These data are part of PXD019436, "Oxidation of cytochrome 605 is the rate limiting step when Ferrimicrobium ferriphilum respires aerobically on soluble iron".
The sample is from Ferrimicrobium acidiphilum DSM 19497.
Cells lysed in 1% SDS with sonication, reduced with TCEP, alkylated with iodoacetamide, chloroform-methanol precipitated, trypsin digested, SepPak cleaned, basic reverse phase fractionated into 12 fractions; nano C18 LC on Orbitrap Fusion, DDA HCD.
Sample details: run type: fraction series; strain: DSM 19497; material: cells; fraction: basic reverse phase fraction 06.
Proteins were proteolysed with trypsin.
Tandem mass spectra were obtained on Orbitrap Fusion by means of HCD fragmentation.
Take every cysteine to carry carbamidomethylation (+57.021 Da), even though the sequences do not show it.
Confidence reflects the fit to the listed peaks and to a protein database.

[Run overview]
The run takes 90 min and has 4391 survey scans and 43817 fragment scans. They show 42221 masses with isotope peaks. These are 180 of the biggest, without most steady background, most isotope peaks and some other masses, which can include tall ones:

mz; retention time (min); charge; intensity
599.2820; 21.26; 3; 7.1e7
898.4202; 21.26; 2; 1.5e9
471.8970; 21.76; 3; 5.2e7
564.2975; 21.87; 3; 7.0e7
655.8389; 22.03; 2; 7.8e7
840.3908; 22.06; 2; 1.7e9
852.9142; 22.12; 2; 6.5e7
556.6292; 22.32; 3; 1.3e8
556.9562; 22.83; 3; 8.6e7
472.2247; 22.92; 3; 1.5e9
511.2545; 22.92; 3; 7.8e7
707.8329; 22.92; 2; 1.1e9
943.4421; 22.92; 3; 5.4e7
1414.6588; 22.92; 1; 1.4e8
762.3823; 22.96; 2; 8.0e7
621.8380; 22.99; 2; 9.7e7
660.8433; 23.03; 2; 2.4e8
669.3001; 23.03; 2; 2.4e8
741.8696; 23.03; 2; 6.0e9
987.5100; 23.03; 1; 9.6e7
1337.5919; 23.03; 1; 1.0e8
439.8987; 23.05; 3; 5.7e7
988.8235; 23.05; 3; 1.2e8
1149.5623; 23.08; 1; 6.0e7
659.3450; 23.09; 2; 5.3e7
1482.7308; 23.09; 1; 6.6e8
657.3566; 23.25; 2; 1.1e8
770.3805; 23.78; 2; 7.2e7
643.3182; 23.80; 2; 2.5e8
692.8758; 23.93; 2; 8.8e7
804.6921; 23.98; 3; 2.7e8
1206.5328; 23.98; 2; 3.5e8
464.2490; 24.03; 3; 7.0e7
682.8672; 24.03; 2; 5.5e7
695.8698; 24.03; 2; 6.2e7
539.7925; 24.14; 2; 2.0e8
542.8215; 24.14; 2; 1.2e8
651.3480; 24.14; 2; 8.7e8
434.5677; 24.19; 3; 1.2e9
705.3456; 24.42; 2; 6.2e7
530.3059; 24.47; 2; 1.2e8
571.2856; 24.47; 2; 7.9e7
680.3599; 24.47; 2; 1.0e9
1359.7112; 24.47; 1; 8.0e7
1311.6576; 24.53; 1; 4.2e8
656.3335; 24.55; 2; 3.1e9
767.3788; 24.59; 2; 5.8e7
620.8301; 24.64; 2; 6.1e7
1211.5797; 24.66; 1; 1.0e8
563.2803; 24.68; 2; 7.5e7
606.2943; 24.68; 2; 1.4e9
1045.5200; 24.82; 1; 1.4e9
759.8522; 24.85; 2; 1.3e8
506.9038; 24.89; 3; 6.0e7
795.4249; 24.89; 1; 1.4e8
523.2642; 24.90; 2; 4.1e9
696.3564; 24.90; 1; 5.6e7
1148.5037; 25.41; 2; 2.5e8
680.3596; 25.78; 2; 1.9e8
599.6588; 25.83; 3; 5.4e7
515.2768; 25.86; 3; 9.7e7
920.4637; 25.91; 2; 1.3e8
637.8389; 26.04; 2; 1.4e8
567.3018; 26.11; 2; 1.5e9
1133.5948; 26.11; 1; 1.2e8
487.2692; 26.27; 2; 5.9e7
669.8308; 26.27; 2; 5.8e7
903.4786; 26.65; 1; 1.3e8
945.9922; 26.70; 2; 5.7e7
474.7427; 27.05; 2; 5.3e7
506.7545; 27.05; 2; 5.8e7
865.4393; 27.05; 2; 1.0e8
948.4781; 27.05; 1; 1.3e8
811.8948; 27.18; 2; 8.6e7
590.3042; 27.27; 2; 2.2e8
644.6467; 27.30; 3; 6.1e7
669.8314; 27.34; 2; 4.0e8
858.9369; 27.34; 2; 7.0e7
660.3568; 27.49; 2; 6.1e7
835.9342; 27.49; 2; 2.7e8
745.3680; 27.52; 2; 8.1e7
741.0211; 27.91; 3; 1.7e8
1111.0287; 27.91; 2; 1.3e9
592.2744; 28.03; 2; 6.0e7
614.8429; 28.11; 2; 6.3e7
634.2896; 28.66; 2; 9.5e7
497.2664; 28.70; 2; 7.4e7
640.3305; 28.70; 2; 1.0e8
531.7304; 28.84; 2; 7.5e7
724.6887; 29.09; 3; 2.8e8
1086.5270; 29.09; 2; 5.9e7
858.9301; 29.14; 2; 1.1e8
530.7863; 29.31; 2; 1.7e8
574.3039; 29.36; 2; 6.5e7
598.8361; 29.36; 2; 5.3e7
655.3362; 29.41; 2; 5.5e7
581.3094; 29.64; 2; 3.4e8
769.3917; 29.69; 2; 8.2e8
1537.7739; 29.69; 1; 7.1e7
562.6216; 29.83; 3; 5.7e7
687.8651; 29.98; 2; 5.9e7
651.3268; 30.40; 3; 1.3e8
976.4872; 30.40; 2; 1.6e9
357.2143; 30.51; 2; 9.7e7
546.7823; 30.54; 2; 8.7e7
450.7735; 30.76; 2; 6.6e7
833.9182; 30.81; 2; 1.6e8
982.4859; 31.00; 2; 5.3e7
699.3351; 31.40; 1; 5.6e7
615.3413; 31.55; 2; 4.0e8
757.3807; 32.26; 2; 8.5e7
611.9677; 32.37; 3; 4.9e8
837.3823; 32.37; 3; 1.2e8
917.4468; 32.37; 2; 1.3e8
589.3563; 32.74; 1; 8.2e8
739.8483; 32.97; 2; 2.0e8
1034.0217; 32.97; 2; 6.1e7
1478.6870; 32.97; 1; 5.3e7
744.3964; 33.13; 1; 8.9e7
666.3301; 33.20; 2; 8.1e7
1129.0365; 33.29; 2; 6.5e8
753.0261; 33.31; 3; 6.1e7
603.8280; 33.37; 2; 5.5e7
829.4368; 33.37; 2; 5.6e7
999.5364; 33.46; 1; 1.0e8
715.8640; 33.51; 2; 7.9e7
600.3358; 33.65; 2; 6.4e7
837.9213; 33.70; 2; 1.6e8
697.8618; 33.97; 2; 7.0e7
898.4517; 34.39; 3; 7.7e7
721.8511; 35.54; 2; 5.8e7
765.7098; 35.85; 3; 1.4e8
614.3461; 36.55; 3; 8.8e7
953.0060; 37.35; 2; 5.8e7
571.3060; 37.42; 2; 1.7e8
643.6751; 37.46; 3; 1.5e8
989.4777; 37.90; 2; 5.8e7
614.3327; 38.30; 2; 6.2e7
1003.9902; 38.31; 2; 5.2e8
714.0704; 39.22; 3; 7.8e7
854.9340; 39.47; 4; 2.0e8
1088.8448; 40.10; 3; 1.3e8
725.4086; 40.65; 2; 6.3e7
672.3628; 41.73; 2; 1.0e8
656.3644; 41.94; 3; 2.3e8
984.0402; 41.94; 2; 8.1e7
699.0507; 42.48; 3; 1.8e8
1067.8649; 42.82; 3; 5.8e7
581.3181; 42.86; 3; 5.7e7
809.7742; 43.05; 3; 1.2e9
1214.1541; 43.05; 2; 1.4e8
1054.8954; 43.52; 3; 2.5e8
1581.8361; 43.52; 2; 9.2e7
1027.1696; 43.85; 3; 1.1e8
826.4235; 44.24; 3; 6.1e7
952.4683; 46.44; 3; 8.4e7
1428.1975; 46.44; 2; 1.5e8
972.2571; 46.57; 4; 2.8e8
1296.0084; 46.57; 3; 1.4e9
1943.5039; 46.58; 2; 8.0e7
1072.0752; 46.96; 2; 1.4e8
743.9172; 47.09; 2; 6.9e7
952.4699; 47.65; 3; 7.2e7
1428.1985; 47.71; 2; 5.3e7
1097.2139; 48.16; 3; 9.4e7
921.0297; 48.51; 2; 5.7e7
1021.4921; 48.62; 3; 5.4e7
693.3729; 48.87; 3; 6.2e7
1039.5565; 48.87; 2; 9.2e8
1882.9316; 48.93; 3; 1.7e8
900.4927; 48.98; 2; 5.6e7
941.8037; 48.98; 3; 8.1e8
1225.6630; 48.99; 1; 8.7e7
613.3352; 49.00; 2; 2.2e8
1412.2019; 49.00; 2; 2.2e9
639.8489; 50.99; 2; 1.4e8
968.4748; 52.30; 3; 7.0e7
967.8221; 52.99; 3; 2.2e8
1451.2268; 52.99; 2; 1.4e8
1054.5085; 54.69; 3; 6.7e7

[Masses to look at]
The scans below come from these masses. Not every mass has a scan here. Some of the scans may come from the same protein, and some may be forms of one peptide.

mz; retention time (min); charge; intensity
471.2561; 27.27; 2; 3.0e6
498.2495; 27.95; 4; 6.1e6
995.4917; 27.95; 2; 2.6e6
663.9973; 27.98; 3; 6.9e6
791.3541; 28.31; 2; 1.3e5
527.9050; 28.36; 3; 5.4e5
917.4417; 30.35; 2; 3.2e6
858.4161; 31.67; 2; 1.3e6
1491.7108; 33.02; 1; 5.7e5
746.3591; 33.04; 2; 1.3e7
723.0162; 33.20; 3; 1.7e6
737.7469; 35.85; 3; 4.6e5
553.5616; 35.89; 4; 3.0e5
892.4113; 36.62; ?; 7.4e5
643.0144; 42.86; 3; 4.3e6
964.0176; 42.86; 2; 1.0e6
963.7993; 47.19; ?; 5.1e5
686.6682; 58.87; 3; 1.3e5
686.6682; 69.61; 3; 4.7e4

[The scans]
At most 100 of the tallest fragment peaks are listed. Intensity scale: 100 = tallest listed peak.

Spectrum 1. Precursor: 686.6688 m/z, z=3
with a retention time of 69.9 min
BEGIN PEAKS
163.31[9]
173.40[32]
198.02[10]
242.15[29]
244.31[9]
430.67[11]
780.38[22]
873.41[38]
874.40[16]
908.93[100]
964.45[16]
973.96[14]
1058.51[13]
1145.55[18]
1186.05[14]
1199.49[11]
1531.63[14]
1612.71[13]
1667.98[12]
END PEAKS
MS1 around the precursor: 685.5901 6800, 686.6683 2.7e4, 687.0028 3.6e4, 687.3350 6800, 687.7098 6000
Top candidate: LQAGEGEEVSGYLHVQADR
Conf.: weak
Source protein: Elongation factor Ts (tsf, A0A0D8FVW0), if the peptide is right
Fragment matches: b2 = 242.15, y14(2+) = 780.38, y16(2+) = 873.41, y17(2+) = 908.93, y18-NH3(2+) = 964.45

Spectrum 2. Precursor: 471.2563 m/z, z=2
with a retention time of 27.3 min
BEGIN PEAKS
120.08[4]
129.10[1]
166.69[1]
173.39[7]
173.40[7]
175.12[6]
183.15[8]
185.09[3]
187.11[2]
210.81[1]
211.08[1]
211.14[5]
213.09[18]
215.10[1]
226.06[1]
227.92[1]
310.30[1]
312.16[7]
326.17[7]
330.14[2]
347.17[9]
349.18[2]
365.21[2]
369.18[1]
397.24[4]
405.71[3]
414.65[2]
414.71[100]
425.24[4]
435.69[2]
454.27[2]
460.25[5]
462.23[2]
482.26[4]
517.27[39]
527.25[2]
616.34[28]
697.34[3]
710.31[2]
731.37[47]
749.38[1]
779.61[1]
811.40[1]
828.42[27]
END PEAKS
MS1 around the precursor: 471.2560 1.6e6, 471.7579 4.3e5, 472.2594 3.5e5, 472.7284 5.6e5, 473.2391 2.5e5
Top candidate: LPDVGIGDR
Conf.: very strong
Source protein: Sortase family protein (FEAC_29100, A0A0D8FPY8)
Fragment matches: y1 = 175.12, a2 = 183.15, internal-PD-CO = 185.09, internal-DV-CO = 187.11, b2 = 211.14, internal-PD = 213.09, internal-DV = 215.10, internal-PDV = 312.16, b3 = 326.17, y3-NH3 = 330.14, y3 = 347.17, internal-PDVG = 369.18, a4 = 397.24, y8-H2O(2+) = 405.71, y8(2+) = 414.71, b4 = 425.24, a5 = 454.27, y4 = 460.25, b5 = 482.26, y5 = 517.27, y6 = 616.34, y7 = 731.37, b8-H2O = 749.38, y8-NH3 = 811.40, y8 = 828.42

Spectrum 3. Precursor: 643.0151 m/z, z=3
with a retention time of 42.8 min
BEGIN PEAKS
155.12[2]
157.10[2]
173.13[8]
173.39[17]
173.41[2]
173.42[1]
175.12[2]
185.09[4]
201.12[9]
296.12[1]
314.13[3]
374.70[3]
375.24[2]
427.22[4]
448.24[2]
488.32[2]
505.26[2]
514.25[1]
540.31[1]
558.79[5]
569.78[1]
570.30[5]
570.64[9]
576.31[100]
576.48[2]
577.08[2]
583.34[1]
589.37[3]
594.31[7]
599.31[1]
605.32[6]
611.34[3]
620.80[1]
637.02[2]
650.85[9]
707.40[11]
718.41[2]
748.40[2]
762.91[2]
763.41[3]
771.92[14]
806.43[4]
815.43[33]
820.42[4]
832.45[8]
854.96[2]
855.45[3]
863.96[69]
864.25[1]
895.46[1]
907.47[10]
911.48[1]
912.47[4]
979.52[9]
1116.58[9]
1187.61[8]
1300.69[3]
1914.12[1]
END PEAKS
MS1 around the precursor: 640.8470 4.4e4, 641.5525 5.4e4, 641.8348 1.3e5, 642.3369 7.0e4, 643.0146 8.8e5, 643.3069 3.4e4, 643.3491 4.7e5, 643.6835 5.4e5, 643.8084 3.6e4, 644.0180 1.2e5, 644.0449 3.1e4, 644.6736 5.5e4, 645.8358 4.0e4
Top candidate: LSPSELIAHFNETISLR
Conf.: very strong
Source protein: Uncharacterized protein (FEAC_13850, A0A0D8FUC5)
Fragment matches: internal-SP-CO = 157.10, a2 = 173.13, y1 = 175.12, internal-SP = 185.09, b2 = 201.12, internal-PSE-H2O = 296.12, internal-PSE = 314.13, y3 = 375.24, internal-PSEL = 427.22, y4 = 488.32, b5 = 514.25, internal-PSELI = 540.31, y9(2+) = 558.79, y15(3+) = 576.31, y5 = 589.37, y10(2+) = 594.31, b11(2+) = 605.32, internal-PSELIA = 611.34, prec-H2O(3+) = 637.02, y11(2+) = 650.85, y12(2+) = 707.40, y6 = 718.41, y13-H2O(2+) = 762.91, y13-H2O(2+) 13C = 763.41, y13(2+) = 771.92, y14-H2O(2+) = 806.43, y14(2+) = 815.43, b15(2+) = 820.42, y7 = 832.45, y15-H2O(2+) = 854.96, y15-NH3(2+) = 855.45, y15(2+) = 863.96, y16(2+) = 907.47, y8 = 979.52, y9 = 1116.58, y10 = 1187.61, y11 = 1300.69

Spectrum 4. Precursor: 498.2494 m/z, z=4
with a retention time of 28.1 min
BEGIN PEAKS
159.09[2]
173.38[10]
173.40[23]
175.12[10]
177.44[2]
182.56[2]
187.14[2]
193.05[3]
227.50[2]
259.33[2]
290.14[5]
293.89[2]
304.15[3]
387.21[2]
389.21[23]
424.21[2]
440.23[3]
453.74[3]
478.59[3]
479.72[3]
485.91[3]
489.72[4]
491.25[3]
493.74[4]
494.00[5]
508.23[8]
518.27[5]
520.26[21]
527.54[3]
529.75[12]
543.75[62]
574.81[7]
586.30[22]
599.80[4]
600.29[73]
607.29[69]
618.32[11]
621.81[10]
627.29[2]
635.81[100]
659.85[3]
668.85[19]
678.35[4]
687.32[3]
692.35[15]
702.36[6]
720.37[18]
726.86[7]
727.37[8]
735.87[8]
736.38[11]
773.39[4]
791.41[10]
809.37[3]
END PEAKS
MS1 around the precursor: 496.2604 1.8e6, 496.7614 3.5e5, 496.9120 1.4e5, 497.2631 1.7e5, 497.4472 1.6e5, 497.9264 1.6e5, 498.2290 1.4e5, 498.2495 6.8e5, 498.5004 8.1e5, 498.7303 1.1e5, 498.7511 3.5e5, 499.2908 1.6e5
Top candidate: RADRENSEGAIALSMVDR
Conf.: very strong
Source protein: Elongation factor Ts (tsf, A0A0D8FVW0)
Fragment matches: y1 = 175.12, y2 = 290.14, y5(2+) = 304.15, y3 = 389.21, b12(3+) = 424.21, b8(2+) = 479.72, prec-H2O(4+) = 493.74, prec-NH3(4+) = 494.00, b9(2+) = 508.23, y4 = 520.26, b10(2+) = 543.75, b11(2+) = 600.29, y5 = 607.29, b12-NH3(2+) = 627.29, b12(2+) = 635.81, b13(2+) = 692.35, y6-H2O = 702.36, y6 = 720.37, b14-H2O(2+) = 726.86, b14-NH3(2+) = 727.37, b14(2+) = 735.87, b14(2+) 13C = 736.38, y7-H2O = 773.39, y7 = 791.41

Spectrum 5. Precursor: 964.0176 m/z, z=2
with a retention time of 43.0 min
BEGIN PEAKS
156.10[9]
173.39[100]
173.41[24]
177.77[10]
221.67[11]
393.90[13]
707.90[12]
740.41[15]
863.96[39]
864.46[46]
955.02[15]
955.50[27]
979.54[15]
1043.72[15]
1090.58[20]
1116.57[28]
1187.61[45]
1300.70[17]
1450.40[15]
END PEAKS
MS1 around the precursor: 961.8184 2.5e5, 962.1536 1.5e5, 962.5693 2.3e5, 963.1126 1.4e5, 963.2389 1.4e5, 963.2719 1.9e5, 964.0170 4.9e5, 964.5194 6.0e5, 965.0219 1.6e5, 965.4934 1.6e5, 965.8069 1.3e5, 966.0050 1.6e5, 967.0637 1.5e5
Same neutral mass as scan 3, in a different charge state and at about the same time. The peaks in common include scan 3's y9, y10, y11 and y15(2+).
Top candidate: LSPSELIAHFNETISLR
Conf.: strong
Source protein: Uncharacterized protein (FEAC_13850, A0A0D8FUC5)
Fragment matches: b7 = 740.41, y15(2+) = 863.96, y15(2+) 13C = 864.46, prec-H2O(2+) = 955.02, prec-NH3(2+) = 955.50, y9 = 1116.57, y10 = 1187.61, y11 = 1300.70

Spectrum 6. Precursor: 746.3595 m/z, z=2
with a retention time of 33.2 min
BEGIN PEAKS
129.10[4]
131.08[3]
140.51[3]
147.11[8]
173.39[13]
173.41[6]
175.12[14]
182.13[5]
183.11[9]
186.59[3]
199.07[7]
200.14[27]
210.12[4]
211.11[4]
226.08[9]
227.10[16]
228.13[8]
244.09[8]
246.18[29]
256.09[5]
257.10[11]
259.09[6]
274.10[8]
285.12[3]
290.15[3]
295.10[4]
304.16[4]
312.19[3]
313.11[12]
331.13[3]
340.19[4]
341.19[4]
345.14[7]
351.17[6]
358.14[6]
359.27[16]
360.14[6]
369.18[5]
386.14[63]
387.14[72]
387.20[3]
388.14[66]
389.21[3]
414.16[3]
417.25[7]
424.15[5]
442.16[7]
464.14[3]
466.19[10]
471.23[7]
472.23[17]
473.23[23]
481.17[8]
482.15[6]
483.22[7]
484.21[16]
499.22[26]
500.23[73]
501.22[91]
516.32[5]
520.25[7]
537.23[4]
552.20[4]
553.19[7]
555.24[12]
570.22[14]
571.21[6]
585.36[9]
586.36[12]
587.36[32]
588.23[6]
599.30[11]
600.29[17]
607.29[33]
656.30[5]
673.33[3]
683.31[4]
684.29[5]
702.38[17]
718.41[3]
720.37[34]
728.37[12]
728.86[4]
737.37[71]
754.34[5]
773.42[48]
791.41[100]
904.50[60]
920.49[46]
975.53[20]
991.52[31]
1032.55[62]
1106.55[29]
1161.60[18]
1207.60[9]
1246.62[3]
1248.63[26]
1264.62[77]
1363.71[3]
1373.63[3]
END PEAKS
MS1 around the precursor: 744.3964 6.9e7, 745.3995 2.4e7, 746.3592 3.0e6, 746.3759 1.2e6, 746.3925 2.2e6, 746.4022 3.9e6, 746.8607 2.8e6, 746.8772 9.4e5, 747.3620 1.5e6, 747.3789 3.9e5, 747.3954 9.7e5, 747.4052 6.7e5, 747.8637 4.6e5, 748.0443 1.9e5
Relative to scan 4, the neutral mass is about 498.26 Da lighter. The peaks in common include that scan's y1, y2, y3, y4, y5, y6 and y7.
Top candidate: ENSEGAIALSMVDR
Conf.: very strong
Source protein: Elongation factor Ts (tsf, A0A0D8FVW0)
Fragment matches: y1 = 175.12, b2-H2O = 226.08, b2 = 244.09, internal-SEG-H2O = 256.09, internal-SEG = 274.10, y2 = 290.15, b3-H2O = 313.11, b3 = 331.13, internal-SEGA = 345.14, y7-H2O(2+) = 387.20, y3 = 389.21, b4-H2O = 442.16, y4 = 520.25, b6-H2O = 570.22, b6-NH3 = 571.21, b6 = 588.23, y5 = 607.29, y13-NH3(2+) = 673.33, b7-H2O = 683.31, b7-NH3 = 684.29, y6 = 720.37, b8-H2O = 754.34, y7 = 791.41, y8 = 904.50, y9 = 975.53, y10 = 1032.55, y11 = 1161.60, y12 = 1248.63

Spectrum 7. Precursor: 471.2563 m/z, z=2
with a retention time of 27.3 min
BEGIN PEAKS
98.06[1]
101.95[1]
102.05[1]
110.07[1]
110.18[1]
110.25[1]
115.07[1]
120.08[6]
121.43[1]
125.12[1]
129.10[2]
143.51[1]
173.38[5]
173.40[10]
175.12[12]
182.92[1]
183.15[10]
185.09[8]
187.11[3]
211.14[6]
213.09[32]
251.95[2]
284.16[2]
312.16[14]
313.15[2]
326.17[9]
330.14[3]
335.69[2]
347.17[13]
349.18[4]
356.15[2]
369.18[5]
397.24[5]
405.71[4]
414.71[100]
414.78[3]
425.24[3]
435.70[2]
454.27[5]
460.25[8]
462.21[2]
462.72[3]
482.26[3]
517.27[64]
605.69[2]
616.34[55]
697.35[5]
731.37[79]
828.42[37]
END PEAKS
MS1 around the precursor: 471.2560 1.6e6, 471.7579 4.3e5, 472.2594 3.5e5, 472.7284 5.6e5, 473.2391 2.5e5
Same precursor as scan 2 and at about the same time. Shared peaks include scan 2's y1, y3, y4, y5, y6, y7, y8 and y8(2+).
Top candidate: LPDVGIGDR
Conf.: very strong
Source protein: Sortase family protein (FEAC_29100, A0A0D8FPY8)
Fragment matches: y1 = 175.12, a2 = 183.15, internal-PD-CO = 185.09, b2 = 211.14, internal-PD = 213.09, internal-PDV = 312.16, b3 = 326.17, y3-NH3 = 330.14, y3 = 347.17, internal-PDVG = 369.18, a4 = 397.24, y8-H2O(2+) = 405.71, y8(2+) = 414.71, b4 = 425.24, a5 = 454.27, y4 = 460.25, b5 = 482.26, y5 = 517.27, y6 = 616.34, y7 = 731.37, y8 = 828.42

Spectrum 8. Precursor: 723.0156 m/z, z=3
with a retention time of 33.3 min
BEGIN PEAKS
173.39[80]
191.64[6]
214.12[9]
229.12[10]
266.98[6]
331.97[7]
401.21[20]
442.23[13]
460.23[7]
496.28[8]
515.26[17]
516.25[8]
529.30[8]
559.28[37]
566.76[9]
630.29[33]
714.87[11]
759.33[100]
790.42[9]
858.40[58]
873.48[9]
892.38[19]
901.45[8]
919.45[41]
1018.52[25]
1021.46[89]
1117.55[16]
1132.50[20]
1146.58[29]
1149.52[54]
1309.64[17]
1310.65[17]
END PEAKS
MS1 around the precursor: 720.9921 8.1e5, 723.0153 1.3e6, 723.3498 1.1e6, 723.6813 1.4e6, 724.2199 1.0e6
Top candidate: AKTDLFNEVQYVEDNPER
Conf.: very strong
Source protein: Tryptophan--tRNA ligase (trpS, A0A0D8FX80)
Fragment matches: internal-DL = 229.12, y3 = 401.21, b8(2+) = 460.23, y4 = 515.26, b5 = 529.30, y5 = 630.29, y6 = 759.33, y7 = 858.40, b8-H2O = 901.45, b8 = 919.45, b9 = 1018.52, y8 = 1021.46, y9-NH3 = 1132.50, b10 = 1146.58, y9 = 1149.52, b11 = 1309.64, b11 13C = 1310.65

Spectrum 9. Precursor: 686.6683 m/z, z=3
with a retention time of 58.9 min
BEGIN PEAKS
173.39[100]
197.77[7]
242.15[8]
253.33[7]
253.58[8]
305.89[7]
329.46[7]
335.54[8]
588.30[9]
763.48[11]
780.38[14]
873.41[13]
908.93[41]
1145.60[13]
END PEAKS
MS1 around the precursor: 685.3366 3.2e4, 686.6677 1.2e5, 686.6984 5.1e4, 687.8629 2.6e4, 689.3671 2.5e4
Top candidate: LQAGEGEEVSGYLHVQADR
Conf.: weak
Source protein: Elongation factor Ts (tsf, A0A0D8FVW0), if the peptide is right
Fragment matches: b2 = 242.15, y5 = 588.30, y14(2+) = 780.38, y16(2+) = 873.41, y17(2+) = 908.93

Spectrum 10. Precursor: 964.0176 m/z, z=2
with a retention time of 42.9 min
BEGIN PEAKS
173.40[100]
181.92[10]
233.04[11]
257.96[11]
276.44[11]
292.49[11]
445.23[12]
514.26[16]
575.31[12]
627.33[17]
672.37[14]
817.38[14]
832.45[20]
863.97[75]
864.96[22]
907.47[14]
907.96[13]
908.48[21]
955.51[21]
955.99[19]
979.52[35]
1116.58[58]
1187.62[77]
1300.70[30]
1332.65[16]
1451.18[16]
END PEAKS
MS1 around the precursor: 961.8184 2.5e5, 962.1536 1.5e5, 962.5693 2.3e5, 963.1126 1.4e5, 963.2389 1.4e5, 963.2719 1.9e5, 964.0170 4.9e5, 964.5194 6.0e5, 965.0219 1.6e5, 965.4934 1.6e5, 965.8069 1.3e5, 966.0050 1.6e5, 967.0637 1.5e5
The same precursor as scan 5 and at about the same time. Shared peaks include that scan's y9, y10, y11 and y15(2+).
Top candidate: LSPSELIAHFNETISLR
Conf.: very strong
Source protein: Uncharacterized protein (FEAC_13850, A0A0D8FUC5)
Fragment matches: b5 = 514.26, b6 = 627.33, y7 = 832.45, y15(2+) = 863.97, y16(2+) = 907.47, prec-NH3(2+) = 955.51, y8 = 979.52, y9 = 1116.58, y10 = 1187.62, y11 = 1300.70

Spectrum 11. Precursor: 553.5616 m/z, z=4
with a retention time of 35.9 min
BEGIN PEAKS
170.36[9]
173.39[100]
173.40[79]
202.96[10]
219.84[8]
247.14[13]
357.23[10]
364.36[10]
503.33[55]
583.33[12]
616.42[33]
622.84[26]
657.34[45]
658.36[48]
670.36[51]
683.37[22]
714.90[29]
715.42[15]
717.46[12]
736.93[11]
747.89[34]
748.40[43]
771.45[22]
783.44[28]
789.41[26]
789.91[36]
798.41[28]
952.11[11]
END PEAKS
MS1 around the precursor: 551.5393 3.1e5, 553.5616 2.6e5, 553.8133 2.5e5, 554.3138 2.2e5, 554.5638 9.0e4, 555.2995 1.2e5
Top candidate: RLSPSELIAHFNETISLRK
Conf.: very strong
Source protein: Uncharacterized protein (FEAC_13850, A0A0D8FUC5)
Fragment matches: b3 = 357.23, y4 = 503.33, y5 = 616.42, y10(2+) = 622.84, y11(2+) = 658.36, b6 = 670.36, b12(2+) = 683.37, y12(2+) = 714.90, y6 = 717.46, b13(2+) = 747.89, b13(2+) 13C = 748.40, y13(2+) = 771.45, b7 = 783.44, b14-H2O(2+) = 789.41, b14-H2O(2+) 13C = 789.91, b14(2+) = 798.41

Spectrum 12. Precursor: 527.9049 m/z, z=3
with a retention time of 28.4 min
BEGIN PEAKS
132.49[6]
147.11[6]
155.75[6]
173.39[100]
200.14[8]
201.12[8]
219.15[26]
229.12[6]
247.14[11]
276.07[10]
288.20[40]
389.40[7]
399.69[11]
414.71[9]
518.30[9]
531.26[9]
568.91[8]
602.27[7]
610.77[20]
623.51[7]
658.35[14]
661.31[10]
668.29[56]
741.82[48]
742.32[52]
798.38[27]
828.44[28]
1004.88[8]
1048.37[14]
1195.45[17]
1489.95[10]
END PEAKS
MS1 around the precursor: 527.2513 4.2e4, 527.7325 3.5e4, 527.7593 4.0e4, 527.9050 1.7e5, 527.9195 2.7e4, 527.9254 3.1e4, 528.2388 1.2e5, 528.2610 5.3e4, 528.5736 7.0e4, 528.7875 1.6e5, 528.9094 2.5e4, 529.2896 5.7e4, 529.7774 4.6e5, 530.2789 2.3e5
Top candidate: VFDCYVHEQ[Deamidated]DLR
Conf.: strong
Source protein: Uncharacterized protein (FEAC_13850, A0A0D8FUC5)
Fragment matches: internal-DL-CO = 201.12, a2 = 219.15, internal-DL = 229.12, b2 = 247.14, internal-DC = 276.07, y2 = 288.20, y6(2+) = 399.69, y9-NH3(2+) = 602.27, y9(2+) = 610.77, y5 = 661.31, y10(2+) = 668.29, y11(2+) = 741.82, y11(2+) 13C = 742.32, y6 = 798.38

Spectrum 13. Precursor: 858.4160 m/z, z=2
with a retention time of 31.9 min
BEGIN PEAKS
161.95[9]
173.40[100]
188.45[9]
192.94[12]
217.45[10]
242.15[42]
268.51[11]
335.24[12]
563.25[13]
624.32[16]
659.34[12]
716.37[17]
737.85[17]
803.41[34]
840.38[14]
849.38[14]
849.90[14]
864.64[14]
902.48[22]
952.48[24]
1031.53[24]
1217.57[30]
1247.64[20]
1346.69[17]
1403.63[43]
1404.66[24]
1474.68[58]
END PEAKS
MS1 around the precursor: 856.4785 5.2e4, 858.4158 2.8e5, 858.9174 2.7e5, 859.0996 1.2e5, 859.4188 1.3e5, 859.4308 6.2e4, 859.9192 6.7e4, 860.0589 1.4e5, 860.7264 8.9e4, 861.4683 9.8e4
Top candidate: LQAGEGEEVSGYLHVQ
Conf.: strong
Source protein: Elongation factor Ts (tsf, A0A0D8FVW0)
Fragment matches: b2 = 242.15, y6 = 716.37, y14(2+) = 737.85, y7 = 803.41, prec-NH3(2+) = 849.90, y8 = 902.48, y9 = 1031.53, y11 = 1217.57, y13 = 1403.63, y14 = 1474.68

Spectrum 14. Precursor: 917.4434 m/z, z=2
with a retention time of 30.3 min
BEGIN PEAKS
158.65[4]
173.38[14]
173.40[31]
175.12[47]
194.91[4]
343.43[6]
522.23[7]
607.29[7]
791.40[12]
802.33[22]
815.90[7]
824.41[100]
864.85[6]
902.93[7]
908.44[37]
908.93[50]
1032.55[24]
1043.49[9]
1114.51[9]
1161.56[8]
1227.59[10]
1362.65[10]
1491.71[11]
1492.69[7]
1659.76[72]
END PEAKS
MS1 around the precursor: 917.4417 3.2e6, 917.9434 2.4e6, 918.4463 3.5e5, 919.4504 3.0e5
Against scan 4, the neutral mass is about 156.10 Da lighter. Recurring here: that scan's y1, y5 and y7. Moved by the same mass, divided by the ion's charge: scan 4's b11(2+) to 522.23 (b10(2+) here).
Top candidate: ADRENSEGAIALSMVDR
Conf.: very strong
Source protein: Elongation factor Ts (tsf, A0A0D8FVW0)
Fragment matches: y1 = 175.12, b10(2+) = 522.23, y5 = 607.29, y7 = 791.40, b7 = 802.33, y15-NH3(2+) = 815.90, y15(2+) = 824.41, prec-H2O(2+) = 908.44, prec-NH3(2+) = 908.93, y10 = 1032.55, b10 = 1043.49, b11 = 1114.51, b12 = 1227.59, y13 = 1362.65, y14 = 1491.71, b16 = 1659.76

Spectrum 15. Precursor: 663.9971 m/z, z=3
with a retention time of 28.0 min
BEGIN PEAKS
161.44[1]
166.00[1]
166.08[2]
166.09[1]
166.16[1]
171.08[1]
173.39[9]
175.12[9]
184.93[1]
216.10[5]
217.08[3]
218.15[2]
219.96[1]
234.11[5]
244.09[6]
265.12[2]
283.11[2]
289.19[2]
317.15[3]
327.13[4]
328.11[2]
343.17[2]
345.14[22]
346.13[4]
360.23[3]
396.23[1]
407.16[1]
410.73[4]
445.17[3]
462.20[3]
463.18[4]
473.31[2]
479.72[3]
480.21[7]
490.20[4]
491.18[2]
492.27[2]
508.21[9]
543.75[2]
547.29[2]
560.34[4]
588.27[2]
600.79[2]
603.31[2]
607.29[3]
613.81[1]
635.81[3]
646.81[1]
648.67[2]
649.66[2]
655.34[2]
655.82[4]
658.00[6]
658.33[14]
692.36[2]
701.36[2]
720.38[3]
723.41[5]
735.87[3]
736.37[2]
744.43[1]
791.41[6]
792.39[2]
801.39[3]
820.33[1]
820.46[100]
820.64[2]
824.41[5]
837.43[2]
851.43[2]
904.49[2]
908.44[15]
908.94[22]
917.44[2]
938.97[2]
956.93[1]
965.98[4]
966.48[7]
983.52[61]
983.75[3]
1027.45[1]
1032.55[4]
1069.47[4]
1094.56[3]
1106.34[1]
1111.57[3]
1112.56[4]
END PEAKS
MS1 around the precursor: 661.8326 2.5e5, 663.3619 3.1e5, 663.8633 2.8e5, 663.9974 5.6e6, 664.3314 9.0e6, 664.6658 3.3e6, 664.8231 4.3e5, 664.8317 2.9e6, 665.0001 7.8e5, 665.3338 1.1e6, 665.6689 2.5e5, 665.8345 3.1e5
Same neutral mass as scan 4, in a different charge state and at about the same time. Recurring here: scan 4's b10(2+), b12(2+), b13(2+), b14(2+), y1, y5, y6 and y7.
Top candidate: RADRENSEGAIALSMVDR
Conf.: very strong
Source protein: Elongation factor Ts (tsf, A0A0D8FVW0)
Fragment matches: y1 = 175.12, b3 = 343.17, internal-SEGA = 345.14, b8(2+) = 479.72, b10(2+) = 543.75, y5 = 607.29, b12(2+) = 635.81, prec-H2O(3+) = 658.00, prec-NH3(3+) = 658.33, b13(2+) = 692.36, y6 = 720.38, b14(2+) = 735.87, y7 = 791.41, b15-H2O(2+) = 792.39, b15(2+) = 801.39, y15(2+) = 824.41, y8 = 904.49, b17(2+) = 908.44, y17-NH3(2+) = 908.94, y17(2+) = 917.44, y10 = 1032.55, b10-NH3 = 1069.47

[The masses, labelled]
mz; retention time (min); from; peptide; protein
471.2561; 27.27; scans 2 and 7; LPDVGIGDR; Sortase family protein (A0A0D8FPY8)
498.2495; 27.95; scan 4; RADRENSEGAIALSMVDR; tsf
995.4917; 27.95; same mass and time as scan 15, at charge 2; RADRENSEGAIALSMVDR; tsf
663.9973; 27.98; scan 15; RADRENSEGAIALSMVDR; tsf
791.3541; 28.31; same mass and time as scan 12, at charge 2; VFDCYVHEQ[Deamidated]DLR; Uncharacterized protein (A0A0D8FUC5)
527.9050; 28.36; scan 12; VFDCYVHEQ[Deamidated]DLR; Uncharacterized protein (A0A0D8FUC5)
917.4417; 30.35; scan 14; ADRENSEGAIALSMVDR; tsf
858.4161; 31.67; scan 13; LQAGEGEEVSGYLHVQ; tsf
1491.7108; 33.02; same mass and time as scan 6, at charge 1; ENSEGAIALSMVDR; tsf
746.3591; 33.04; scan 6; ENSEGAIALSMVDR; tsf
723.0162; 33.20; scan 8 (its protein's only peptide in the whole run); AKTDLFNEVQYVEDNPER; trpS (rests on one peptide)
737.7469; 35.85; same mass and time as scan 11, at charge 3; RLSPSELIAHFNETISLRK; Uncharacterized protein (A0A0D8FUC5)
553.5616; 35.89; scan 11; RLSPSELIAHFNETISLRK; Uncharacterized protein (A0A0D8FUC5)
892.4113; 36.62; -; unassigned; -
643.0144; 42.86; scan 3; LSPSELIAHFNETISLR; Uncharacterized protein (A0A0D8FUC5)
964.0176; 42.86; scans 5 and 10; LSPSELIAHFNETISLR; Uncharacterized protein (A0A0D8FUC5)
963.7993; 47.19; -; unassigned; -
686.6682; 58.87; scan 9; LQAGEGEEVSGYLHVQADR (uncertain); tsf, if the peptide is right
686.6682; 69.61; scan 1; LQAGEGEEVSGYLHVQADR (uncertain); tsf, if the peptide is right

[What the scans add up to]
- Scans 3, 5, 10, 11 and 12: 3 peptides of Uncharacterized protein (FEAC_13850, A0A0D8FUC5). These scans cover residues 85-103 and 135-146 of its 264 residues.
- Scans 4, 6, 13, 14 and 15: 4 peptides of Elongation factor Ts (tsf, A0A0D8FVW0). These scans cover residues 52-69 and 135-150 of its 265 residues. Scans 1 and 9 may belong here too.